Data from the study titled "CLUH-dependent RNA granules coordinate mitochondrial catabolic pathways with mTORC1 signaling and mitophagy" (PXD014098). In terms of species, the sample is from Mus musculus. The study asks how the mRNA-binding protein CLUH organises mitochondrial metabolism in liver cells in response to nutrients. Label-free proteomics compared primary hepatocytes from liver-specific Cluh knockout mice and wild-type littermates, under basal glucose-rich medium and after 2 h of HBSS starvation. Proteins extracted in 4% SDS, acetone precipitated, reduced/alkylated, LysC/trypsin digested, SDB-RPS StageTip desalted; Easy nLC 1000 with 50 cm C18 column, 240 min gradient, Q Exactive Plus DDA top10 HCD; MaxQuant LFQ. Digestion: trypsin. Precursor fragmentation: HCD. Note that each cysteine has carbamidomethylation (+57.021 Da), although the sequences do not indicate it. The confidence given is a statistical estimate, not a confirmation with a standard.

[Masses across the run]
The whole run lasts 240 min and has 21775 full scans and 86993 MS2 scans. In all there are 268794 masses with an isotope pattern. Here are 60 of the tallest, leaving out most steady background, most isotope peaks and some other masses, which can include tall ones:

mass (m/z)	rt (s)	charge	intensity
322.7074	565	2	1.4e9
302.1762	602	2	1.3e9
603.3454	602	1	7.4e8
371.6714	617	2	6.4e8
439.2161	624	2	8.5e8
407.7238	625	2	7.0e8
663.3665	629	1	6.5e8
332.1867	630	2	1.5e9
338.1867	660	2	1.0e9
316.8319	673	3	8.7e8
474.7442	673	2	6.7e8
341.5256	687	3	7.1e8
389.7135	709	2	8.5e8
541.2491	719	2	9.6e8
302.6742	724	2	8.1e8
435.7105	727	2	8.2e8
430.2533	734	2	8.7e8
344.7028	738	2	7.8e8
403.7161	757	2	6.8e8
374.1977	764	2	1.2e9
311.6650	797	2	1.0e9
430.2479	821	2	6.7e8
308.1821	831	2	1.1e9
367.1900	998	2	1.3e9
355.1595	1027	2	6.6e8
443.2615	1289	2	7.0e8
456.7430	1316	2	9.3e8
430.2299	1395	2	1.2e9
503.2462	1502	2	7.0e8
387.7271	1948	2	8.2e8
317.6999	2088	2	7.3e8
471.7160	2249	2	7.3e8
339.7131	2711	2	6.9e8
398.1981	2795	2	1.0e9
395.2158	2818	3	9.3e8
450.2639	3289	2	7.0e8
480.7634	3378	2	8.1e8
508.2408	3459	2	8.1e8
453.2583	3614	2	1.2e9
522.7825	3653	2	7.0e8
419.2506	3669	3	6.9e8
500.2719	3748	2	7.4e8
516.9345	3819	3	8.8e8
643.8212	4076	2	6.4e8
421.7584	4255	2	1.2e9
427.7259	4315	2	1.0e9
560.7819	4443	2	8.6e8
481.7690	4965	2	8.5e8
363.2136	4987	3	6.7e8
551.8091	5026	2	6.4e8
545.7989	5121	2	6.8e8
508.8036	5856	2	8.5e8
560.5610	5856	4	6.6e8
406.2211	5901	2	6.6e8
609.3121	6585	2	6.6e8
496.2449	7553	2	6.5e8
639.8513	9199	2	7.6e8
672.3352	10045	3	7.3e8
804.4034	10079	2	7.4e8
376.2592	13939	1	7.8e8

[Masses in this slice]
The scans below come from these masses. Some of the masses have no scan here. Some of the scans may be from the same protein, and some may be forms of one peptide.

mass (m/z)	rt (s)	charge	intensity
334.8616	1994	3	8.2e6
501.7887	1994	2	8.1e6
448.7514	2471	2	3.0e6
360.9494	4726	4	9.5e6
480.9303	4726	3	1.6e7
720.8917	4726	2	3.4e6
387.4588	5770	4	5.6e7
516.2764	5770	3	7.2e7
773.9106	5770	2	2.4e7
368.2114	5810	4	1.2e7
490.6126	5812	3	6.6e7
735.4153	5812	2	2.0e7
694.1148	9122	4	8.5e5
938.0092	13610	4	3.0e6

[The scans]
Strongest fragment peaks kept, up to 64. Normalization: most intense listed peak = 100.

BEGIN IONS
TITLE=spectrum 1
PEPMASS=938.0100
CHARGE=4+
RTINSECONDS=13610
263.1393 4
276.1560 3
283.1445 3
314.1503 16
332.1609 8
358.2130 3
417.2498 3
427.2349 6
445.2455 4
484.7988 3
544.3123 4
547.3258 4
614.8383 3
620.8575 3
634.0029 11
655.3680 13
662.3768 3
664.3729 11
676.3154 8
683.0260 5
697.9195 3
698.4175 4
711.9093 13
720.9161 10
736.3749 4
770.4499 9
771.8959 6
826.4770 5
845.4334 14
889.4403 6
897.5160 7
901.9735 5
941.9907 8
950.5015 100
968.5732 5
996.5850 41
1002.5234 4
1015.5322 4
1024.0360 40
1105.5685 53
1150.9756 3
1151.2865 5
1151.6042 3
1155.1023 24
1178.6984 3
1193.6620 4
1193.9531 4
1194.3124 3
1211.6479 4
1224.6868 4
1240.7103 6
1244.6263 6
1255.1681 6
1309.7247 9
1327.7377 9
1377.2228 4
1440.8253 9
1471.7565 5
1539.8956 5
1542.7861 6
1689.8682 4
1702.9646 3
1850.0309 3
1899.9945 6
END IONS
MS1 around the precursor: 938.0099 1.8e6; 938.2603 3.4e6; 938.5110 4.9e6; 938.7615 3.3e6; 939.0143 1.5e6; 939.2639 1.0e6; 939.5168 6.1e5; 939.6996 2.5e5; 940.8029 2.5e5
Best candidate: GLGATLLRDVPFSIVYFPLFANLNQLGRPSSEEK
ID confidence: secure
Source protein: Mitochondrial glutamate carrier 1 (Slc25a22, Q9D6M3)
What each peak is:
- VY internal, 263.1393
- y2+, 276.1560
- PFS-H2O internal, 314.1503
- PFS internal, 332.1609
- FPL internal, 358.2130
- PFSI internal, 445.2455
- PFSIV internal, 544.3123
- b11++, 547.3258
- b12++, 620.8575
- y17+++, 634.0029
- b13-H2O++, 655.3680
- b13++, 664.3729
- y6+, 676.3154
- y18+++, 683.0260
- b14-H2O++, 711.9093
- b14++, 720.9161
- y13++, 736.3749
- b15++, 770.4499
- y14++, 771.8959
- y15++, 845.4334
- y8+, 889.4403
- b9+, 897.5160
- y16++, 901.9735
- y17-NH3++, 941.9907
- y17++, 950.5015
- b10+, 996.5850
- y9+, 1002.5234
- y18-NH3++, 1015.5322
- y18++, 1024.0360
- y19++, 1105.5685
- y20++, 1155.1023
- y21++, 1211.6479
- b12+, 1240.7103
- y11+, 1244.6263
- y22++, 1255.1681
- b13-H2O+, 1309.7247
- b13+, 1327.7377
- y24++, 1377.2228
- b14+, 1440.8253
- y13+, 1471.7565
- b15+, 1539.8956
- y14+, 1542.7861
- y15+, 1689.8682
- b16+, 1702.9646
- b17+, 1850.0309
- y17+, 1899.9945

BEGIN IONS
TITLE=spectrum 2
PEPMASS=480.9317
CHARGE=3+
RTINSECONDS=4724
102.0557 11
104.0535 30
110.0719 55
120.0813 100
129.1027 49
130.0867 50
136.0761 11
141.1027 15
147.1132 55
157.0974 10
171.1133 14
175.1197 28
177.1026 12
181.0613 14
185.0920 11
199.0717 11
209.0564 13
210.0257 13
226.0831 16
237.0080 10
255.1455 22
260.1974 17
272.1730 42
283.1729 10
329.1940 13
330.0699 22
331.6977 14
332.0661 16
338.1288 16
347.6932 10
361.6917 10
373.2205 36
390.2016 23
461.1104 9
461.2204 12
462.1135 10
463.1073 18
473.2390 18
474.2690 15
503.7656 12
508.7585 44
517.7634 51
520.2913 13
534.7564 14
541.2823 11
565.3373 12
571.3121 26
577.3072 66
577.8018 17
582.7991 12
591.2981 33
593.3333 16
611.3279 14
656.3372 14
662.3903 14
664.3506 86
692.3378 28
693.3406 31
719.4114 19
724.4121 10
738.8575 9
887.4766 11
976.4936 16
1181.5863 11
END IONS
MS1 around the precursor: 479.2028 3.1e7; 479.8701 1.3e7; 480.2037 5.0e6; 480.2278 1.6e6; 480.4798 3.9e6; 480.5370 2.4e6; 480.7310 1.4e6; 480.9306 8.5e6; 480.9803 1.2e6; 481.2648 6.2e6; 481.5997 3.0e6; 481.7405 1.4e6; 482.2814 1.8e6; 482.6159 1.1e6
Best candidate: IWRHEGPSAFLK
ID confidence: secure
Source protein: Mitochondrial glutamate carrier 1 (Slc25a22, Q9D6M3)
What each peak is:
- immonium E, 102.0557
- immonium H, 110.0719
- immonium F, 120.0813
- y1-H2O+, 129.1027
- y1-NH3+, 130.0867
- y1+, 147.1132
- PS-CO internal, 157.0974
- PS internal, 185.0920
- y2+, 260.1974
- a2+, 272.1730
- y5++, 283.1729
- y6++, 331.6977
- b5++, 361.6917
- b6++, 390.2016
- b8-H2O++, 473.2390
- b9-H2O++, 508.7585
- b9++, 517.7634
- y5+, 565.3373
- y10++, 571.3121
- b10++, 591.2981
- b4+, 593.3333
- y6+, 662.3903
- y11++, 664.3506
- y7+, 719.4114
- b10+, 1181.5863

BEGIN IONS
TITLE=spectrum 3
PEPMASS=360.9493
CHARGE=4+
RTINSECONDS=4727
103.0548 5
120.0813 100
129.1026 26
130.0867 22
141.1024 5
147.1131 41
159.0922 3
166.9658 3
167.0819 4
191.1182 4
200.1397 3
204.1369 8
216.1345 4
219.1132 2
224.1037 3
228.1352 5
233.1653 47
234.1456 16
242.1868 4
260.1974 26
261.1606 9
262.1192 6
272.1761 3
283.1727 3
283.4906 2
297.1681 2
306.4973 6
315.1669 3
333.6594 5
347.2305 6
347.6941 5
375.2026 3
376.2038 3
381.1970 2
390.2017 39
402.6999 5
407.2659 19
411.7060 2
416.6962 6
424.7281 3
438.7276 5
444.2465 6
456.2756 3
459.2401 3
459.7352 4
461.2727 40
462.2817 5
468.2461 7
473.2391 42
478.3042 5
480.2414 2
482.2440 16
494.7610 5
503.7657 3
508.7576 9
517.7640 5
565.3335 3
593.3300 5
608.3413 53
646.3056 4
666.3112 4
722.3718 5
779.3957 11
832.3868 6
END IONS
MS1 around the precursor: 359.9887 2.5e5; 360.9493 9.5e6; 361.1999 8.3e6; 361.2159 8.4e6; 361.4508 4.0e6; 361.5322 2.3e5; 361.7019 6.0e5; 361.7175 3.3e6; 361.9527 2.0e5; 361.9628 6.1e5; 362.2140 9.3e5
The same neutral mass as scan 2, at another charge and at about the same time. Recurring here: that scan's b4+, b6++, b9++, y1+, y2+, y5+ and y5++.
Best candidate: IWRHEGPSAFLK
ID confidence: secure
Source protein: Mitochondrial glutamate carrier 1 (Slc25a22, Q9D6M3)
What each peak is:
- immonium F, 120.0813
- y1-H2O+, 129.1026
- y1-NH3+, 130.0867
- y1+, 147.1131
- immonium W, 159.0922
- AF-CO internal, 191.1182
- y3++, 204.1369
- AF internal, 219.1132
- FL-CO internal, 233.1653
- y2-H2O+, 242.1868
- y2+, 260.1974
- FL internal, 261.1606
- a2+, 272.1761
- y5++, 283.1727
- b4++, 297.1681
- b6-H2O++, 381.1970
- b6++, 390.2017
- y3+, 407.2659
- y8++, 424.7281
- b7++, 438.7276
- b3+, 456.2756
- y4-NH3+, 461.2727
- b8-H2O++, 473.2391
- y4+, 478.3042
- b8++, 482.2440
- b9-H2O++, 508.7576
- b9++, 517.7640
- y5+, 565.3335
- b4+, 593.3300
- b5+, 722.3718
- b6+, 779.3957

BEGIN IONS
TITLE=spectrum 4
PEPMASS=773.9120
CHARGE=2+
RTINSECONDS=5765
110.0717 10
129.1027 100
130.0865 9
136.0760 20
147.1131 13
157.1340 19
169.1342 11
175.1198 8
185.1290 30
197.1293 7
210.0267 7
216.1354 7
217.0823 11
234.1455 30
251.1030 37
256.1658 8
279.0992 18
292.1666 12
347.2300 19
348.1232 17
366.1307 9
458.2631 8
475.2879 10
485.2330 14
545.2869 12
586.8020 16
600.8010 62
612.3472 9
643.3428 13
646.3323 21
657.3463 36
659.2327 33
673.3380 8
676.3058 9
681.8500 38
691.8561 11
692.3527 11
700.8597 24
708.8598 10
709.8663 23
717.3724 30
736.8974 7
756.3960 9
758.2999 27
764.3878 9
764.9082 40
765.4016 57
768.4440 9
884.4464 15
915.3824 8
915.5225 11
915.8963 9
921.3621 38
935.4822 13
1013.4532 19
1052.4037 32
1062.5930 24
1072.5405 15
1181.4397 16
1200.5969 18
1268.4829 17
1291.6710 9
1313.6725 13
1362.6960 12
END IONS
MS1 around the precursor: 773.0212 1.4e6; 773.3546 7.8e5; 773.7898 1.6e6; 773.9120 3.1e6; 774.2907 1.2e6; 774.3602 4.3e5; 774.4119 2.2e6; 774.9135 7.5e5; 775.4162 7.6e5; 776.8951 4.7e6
Best candidate: LAANDFFRHQLSK
ID confidence: secure
Source protein: Mitochondrial glutamate carrier 1 (Slc25a22, Q9D6M3)
What each peak is:
- immonium H, 110.0717
- y1-H2O+, 129.1027
- y1-NH3+, 130.0865
- y1+, 147.1131
- a2+, 157.1340
- b2+, 185.1290
- y2-H2O+, 216.1354
- y2+, 234.1455
- b3+, 256.1658
- y3+, 347.2300
- y7++, 458.2631
- y4+, 475.2879
- b5+, 485.2330
- b10++, 600.8010
- y5+, 612.3472
- y10++, 646.3323
- b11++, 657.3463
- y11-NH3++, 673.3380
- y11++, 681.8500
- b12-H2O++, 691.8561
- b12-NH3++, 692.3527
- b12++, 700.8597
- y12-NH3++, 708.8598
- y12++, 717.3724
- prec-H2O++, 764.9082
- prec-NH3++, 765.4016
- y6+, 768.4440
- y7+, 915.5225
- b8+, 935.4822
- y8+, 1062.5930
- b9+, 1072.5405
- b10+, 1200.5969
- y10+, 1291.6710
- b11+, 1313.6725
- y11+, 1362.6960

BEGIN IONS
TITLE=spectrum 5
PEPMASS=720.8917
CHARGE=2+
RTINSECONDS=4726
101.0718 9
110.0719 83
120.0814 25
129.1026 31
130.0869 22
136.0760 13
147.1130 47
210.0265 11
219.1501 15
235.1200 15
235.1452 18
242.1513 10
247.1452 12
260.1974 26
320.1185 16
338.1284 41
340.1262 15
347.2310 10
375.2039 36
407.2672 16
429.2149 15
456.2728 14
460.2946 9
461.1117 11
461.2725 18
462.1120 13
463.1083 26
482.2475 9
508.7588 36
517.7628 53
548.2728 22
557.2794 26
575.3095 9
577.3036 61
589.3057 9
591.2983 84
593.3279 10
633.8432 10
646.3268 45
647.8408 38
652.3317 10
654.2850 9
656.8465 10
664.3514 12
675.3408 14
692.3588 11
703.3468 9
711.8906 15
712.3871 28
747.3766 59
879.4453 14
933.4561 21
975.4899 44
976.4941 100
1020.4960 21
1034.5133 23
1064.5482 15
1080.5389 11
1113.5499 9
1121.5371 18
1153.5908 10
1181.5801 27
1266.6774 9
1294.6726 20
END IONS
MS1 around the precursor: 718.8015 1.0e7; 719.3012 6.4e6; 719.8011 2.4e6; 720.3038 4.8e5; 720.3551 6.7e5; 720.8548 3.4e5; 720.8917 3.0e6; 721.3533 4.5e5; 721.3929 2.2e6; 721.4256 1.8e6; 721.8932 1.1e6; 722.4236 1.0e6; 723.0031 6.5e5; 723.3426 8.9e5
The same neutral mass as scan 3, at another charge and at about the same time. Recurring here: scan 3's b3+, b4+, b8++, b9++, y1+, y2+ and y3+.
Best candidate: IWRHEGPSAFLK
ID confidence: secure
Source protein: Mitochondrial glutamate carrier 1 (Slc25a22, Q9D6M3)
What each peak is:
- immonium H, 110.0719
- immonium F, 120.0814
- y1-H2O+, 129.1026
- y1-NH3+, 130.0869
- y1+, 147.1130
- y2+, 260.1974
- y3+, 407.2672
- b3+, 456.2728
- y4-H2O+, 460.2946
- y4-NH3+, 461.2725
- b8++, 482.2475
- b9-H2O++, 508.7588
- b9++, 517.7628
- b10++, 591.2983
- b4+, 593.3279
- b11++, 647.8408
- y11++, 664.3514
- prec-H2O++, 711.8906
- prec-NH3++, 712.3871
- b9+, 1034.5133
- a10+, 1153.5908
- b10+, 1181.5801
- a11+, 1266.6774
- b11+, 1294.6726

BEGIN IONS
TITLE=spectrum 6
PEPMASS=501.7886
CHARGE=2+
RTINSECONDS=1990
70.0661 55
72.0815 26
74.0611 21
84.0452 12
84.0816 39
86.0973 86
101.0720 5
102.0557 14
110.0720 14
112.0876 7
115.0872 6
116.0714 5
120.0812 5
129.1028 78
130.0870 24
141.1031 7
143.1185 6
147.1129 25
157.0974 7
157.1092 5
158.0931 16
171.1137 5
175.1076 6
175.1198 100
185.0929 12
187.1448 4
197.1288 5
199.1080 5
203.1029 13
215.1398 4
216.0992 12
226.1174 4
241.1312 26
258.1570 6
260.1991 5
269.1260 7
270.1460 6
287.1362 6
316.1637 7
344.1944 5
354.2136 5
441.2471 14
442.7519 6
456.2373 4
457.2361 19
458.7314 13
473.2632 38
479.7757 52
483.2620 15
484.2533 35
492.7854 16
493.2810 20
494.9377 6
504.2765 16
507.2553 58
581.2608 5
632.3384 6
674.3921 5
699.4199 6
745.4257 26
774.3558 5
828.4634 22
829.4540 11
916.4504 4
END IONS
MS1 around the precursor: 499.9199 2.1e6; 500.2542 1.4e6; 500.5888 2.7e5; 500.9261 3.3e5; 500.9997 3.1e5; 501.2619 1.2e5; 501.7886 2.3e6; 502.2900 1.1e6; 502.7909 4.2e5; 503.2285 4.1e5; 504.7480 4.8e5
Best candidate: TRLQSLER
ID confidence: secure
Source protein: Mitochondrial glutamate carrier 1 (Slc25a22, Q9D6M3)
What each peak is:
- a1+, 74.0611
- immonium E-H2O, 84.0452
- immonium L/I, 86.0973
- immonium Q, 101.0720
- immonium E, 102.0557
- immonium R-NH3, 112.0876
- y1-H2O+, 157.1092
- y1-NH3+, 158.0931
- y1+, 175.1198
- b2-NH3+, 241.1312
- b2+, 258.1570
- y2-NH3+, 287.1362
- b3-NH3+, 354.2136
- y7-NH3++, 442.7519
- prec-H2O++, 492.7854
- prec-NH3++, 493.2810
- y4+, 504.2765
- y5+, 632.3384
- b6+, 699.4199
- y6+, 745.4257
- b7+, 828.4634

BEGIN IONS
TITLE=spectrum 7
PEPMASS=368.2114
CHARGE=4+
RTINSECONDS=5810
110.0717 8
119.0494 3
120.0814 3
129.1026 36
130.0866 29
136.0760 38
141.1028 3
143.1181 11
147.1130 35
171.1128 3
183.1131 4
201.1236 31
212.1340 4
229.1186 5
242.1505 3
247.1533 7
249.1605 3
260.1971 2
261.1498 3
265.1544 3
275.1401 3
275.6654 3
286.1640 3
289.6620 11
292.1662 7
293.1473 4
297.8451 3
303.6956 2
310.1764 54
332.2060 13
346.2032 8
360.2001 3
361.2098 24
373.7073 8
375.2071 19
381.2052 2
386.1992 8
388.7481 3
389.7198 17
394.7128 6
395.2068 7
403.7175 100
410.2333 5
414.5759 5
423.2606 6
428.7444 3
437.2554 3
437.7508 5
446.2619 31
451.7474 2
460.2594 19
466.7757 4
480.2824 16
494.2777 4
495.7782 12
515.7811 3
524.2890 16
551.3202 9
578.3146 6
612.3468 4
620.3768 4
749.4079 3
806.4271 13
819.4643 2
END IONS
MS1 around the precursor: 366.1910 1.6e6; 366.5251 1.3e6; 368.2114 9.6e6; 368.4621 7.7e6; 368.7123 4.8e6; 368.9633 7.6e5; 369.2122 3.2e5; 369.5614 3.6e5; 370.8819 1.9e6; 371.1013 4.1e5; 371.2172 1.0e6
Best candidate: DLLRNHGIAGLYK
ID confidence: secure
Source protein: Mitochondrial glutamate carrier 1 (Slc25a22, Q9D6M3)
What each peak is:
- immonium H, 110.0717
- y1-H2O+, 129.1026
- y1-NH3+, 130.0866
- immonium Y, 136.0760
- GI-CO internal, 143.1181
- y1+, 147.1130
- GI internal, 171.1128
- a2+, 201.1236
- y3++, 212.1340
- b2+, 229.1186
- GIA internal, 242.1505
- y2-H2O+, 292.1662
- y2-NH3+, 293.1473
- y2+, 310.1764
- b6++, 375.2071
- b7-H2O++, 394.7128
- b7-NH3++, 395.2068
- b7++, 403.7175
- y11+++, 414.5759
- y3+, 423.2606
- b8-NH3++, 451.7474
- b8++, 460.2594
- y4+, 480.2824
- b9++, 495.7782
- b10-NH3++, 515.7811
- b10++, 524.2890
- y5+, 551.3202
- b5+, 612.3468
- b6+, 749.4079
- b7+, 806.4271

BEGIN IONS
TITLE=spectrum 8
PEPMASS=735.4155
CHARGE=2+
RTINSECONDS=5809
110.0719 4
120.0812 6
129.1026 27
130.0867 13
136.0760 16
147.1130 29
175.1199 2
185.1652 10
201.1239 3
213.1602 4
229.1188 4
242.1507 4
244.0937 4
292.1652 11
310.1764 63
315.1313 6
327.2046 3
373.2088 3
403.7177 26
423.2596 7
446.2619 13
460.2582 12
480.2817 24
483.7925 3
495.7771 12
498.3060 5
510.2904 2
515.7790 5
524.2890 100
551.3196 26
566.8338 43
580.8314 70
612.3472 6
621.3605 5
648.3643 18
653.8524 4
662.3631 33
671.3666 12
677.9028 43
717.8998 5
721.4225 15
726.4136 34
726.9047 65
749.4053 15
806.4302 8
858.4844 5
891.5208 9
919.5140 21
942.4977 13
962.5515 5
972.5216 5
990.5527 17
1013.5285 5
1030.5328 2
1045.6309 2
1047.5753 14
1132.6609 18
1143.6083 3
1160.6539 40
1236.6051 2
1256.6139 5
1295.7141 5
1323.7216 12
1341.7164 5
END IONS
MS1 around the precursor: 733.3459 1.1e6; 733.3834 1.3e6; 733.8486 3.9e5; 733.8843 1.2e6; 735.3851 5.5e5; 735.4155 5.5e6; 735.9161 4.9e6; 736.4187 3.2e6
Same neutral mass as scan 7, in a different charge state and at about the same time. Shared peaks include that scan's b8++, b9++, b10++, y1+, y2+, y3+, y4+ and y5+.
Best candidate: DLLRNHGIAGLYK
ID confidence: secure
Source protein: Mitochondrial glutamate carrier 1 (Slc25a22, Q9D6M3)
What each peak is:
- immonium H, 110.0719
- y1-H2O+, 129.1026
- y1-NH3+, 130.0867
- immonium Y, 136.0760
- y1+, 147.1130
- a2+, 201.1239
- b2+, 229.1188
- GIA internal, 242.1507
- y2-H2O+, 292.1652
- y2+, 310.1764
- b7++, 403.7177
- y3+, 423.2596
- b8++, 460.2582
- y4+, 480.2817
- b9++, 495.7771
- b4+, 498.3060
- b10-NH3++, 515.7790
- b10++, 524.2890
- y5+, 551.3196
- b11++, 580.8314
- b5+, 612.3472
- y11++, 621.3605
- b12-NH3++, 653.8524
- b12++, 662.3631
- y12++, 677.9028
- y7+, 721.4225
- prec-H2O++, 726.4136
- prec-NH3++, 726.9047
- b6+, 749.4053
- b7+, 806.4302
- y8+, 858.4844
- a8+, 891.5208
- b8+, 919.5140
- a9+, 962.5515
- y9+, 972.5216
- b9+, 990.5527
- b10+, 1047.5753
- a11+, 1132.6609
- b11+, 1160.6539
- b12+, 1323.7216

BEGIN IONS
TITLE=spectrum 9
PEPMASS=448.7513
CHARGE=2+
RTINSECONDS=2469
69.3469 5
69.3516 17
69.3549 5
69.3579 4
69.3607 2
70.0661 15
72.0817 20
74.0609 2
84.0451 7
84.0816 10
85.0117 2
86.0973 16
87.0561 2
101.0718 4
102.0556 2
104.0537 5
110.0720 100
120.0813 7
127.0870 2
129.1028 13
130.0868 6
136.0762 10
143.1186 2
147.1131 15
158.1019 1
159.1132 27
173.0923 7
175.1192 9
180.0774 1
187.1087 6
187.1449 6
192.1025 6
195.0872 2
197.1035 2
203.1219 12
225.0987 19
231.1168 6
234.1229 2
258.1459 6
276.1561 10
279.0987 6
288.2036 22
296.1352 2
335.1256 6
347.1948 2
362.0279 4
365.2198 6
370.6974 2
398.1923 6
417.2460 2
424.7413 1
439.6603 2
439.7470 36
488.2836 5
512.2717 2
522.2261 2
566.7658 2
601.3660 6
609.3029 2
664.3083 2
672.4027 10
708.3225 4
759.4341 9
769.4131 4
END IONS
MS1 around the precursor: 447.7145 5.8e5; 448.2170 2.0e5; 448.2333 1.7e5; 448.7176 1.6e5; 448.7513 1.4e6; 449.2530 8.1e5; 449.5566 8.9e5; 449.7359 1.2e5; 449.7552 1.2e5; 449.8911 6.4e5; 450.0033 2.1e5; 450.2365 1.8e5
Best candidate: no peptide assigned

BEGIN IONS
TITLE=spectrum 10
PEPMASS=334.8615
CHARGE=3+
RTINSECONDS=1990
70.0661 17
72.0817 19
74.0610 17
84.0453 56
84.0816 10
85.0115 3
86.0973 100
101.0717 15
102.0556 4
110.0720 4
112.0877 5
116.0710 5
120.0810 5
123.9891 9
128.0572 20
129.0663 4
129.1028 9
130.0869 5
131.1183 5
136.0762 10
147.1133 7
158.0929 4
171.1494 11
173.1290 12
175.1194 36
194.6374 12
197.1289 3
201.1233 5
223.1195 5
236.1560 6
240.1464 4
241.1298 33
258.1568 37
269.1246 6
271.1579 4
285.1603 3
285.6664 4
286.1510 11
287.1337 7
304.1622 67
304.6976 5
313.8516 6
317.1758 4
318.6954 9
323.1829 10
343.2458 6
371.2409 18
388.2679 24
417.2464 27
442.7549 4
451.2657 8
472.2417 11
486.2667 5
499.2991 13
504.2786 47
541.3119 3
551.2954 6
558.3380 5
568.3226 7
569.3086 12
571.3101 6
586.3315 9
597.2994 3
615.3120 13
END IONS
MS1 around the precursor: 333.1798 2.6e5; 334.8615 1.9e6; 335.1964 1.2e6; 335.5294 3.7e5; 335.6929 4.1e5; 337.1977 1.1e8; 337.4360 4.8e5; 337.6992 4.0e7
Same neutral mass as scan 6, at another charge and at about the same time. The peaks in common include scan 6's b2+, y1+ and y4+.
Best candidate: TRLQSLER
ID confidence: secure
Source protein: Mitochondrial glutamate carrier 1 (Slc25a22, Q9D6M3)
What each peak is:
- a1+, 74.0610
- immonium E-H2O, 84.0453
- immonium L/I, 86.0973
- immonium Q, 101.0717
- immonium E, 102.0556
- immonium R-NH3, 112.0877
- y1-NH3+, 158.0929
- SL-CO internal, 173.1290
- y1+, 175.1194
- SL internal, 201.1233
- b2-H2O+, 240.1464
- b2-NH3+, 241.1298
- b2+, 258.1568
- y2-H2O+, 286.1510
- y2-NH3+, 287.1337
- y2+, 304.1622
- a3+, 343.2458
- b3+, 371.2409
- y3+, 417.2464
- y7-NH3++, 442.7549
- y7++, 451.2657
- y4-H2O+, 486.2667
- b4+, 499.2991
- y4+, 504.2786
- a5+, 558.3380
- b5-H2O+, 568.3226
- b5-NH3+, 569.3086
- b5+, 586.3315
- y5-NH3+, 615.3120

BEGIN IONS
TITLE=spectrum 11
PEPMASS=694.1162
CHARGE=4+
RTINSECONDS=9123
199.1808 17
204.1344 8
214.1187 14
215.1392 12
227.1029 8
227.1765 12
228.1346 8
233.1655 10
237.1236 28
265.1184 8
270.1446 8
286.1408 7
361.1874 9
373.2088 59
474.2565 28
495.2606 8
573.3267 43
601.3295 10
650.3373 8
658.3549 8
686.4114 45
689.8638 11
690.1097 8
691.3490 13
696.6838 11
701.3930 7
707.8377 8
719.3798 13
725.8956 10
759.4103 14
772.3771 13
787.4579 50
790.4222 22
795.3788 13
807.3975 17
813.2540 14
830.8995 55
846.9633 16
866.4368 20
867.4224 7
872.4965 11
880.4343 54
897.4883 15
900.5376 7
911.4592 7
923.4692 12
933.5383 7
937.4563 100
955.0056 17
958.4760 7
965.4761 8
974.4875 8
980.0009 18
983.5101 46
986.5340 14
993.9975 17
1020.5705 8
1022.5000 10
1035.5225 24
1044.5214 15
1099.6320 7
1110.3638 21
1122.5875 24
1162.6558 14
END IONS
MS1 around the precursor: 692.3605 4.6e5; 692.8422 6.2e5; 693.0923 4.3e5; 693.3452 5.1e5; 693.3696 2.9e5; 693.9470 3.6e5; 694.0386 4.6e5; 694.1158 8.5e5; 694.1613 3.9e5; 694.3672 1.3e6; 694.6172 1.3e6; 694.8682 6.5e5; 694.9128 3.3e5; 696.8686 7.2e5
Best candidate: TIRSEGYFGMYRGAAVNLTLVTPEK
ID confidence: probable
Source protein: Mitochondrial glutamate carrier 1 (Slc25a22, Q9D6M3)
What each peak is:
- VN internal, 214.1187
- b2+, 215.1392
- PE internal, 227.1029
- NL internal, 228.1346
- y3+, 373.2088
- y4+, 474.2565
- y5+, 573.3267
- y6+, 686.4114
- prec-NH3++++, 689.8638
- prec-NH3++++ isotope, 690.1097
- b19+++, 696.6838
- y7+, 787.4579
- b14++, 795.3788
- b7+, 807.3975
- b15++, 830.8995
- b16++, 880.4343
- y8+, 900.5376
- b17++, 937.4563
- b18++, 993.9975
- b19-H2O++, 1035.5225
- b19++, 1044.5214

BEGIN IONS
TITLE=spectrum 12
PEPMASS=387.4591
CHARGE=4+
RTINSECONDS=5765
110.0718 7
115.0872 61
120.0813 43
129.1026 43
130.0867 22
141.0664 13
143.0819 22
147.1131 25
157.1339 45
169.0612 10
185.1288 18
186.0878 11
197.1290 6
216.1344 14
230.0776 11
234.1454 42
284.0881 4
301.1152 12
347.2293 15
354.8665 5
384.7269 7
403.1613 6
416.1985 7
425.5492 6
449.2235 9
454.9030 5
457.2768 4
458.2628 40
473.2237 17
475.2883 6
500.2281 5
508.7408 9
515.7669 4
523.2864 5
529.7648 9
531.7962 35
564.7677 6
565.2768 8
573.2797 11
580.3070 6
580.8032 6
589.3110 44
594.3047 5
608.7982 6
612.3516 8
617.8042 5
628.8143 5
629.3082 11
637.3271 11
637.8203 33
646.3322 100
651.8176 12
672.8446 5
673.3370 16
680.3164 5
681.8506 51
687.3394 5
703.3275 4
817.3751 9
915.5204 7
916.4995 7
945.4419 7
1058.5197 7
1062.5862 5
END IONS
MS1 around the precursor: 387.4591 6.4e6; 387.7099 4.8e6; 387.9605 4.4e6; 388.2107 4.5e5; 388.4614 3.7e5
Same neutral mass as scan 4, at another charge and at about the same time. Recurring here: scan 4's y3+, y4+, y5+, y7+, y7++, y8+, y10++ and y11++.
Best candidate: LAANDFFRHQLSK
ID confidence: secure
Source protein: Mitochondrial glutamate carrier 1 (Slc25a22, Q9D6M3)
What each peak is:
- immonium H, 110.0718
- AA-CO internal, 115.0872
- immonium F, 120.0813
- y1-H2O+, 129.1026
- y1-NH3+, 130.0867
- AA internal, 143.0819
- y1+, 147.1131
- a2+, 157.1339
- b2+, 185.1288
- AN internal, 186.0878
- y2-H2O+, 216.1344
- ND internal, 230.0776
- y2+, 234.1454
- AND internal, 301.1152
- y3+, 347.2293
- y8+++, 354.8665
- y6++, 384.7269
- y11+++, 454.9030
- y4-H2O+, 457.2768
- y7++, 458.2628
- y4+, 475.2883
- y8-NH3++, 523.2864
- y8++, 531.7962
- y9-H2O++, 580.3070
- y9-NH3++, 580.8032
- y9++, 589.3110
- y5+, 612.3516
- y10-H2O++, 637.3271
- y10-NH3++, 637.8203
- y10++, 646.3322
- y11-H2O++, 672.8446
- y11-NH3++, 673.3370
- y11++, 681.8506
- y7+, 915.5204
- y8+, 1062.5862

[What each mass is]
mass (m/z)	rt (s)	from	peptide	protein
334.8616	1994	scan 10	TRLQSLER	Slc25a22
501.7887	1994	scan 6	TRLQSLER	Slc25a22
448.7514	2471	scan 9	no label	-
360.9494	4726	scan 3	IWRHEGPSAFLK	Slc25a22
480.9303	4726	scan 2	IWRHEGPSAFLK	Slc25a22
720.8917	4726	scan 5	IWRHEGPSAFLK	Slc25a22
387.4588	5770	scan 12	LAANDFFRHQLSK	Slc25a22
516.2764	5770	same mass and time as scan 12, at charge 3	LAANDFFRHQLSK	Slc25a22
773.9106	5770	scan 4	LAANDFFRHQLSK	Slc25a22
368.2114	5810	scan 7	DLLRNHGIAGLYK	Slc25a22
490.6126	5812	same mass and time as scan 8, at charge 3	DLLRNHGIAGLYK	Slc25a22
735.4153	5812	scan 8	DLLRNHGIAGLYK	Slc25a22
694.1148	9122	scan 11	TIRSEGYFGMYRGAAVNLTLVTPEK	Slc25a22
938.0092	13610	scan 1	GLGATLLRDVPFSIVYFPLFANLNQLGRPSSEEK	Slc25a22

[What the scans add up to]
- Scans 1, 2, 3, 4, 5, 6, 7, 8, 10, 11 and 12: 6 peptides of Mitochondrial glutamate carrier 1 (Slc25a22, Q9D6M3). These scans cover residues 56-80, 84-96, 176-222, 251-258 and 275-286 of its 323 residues.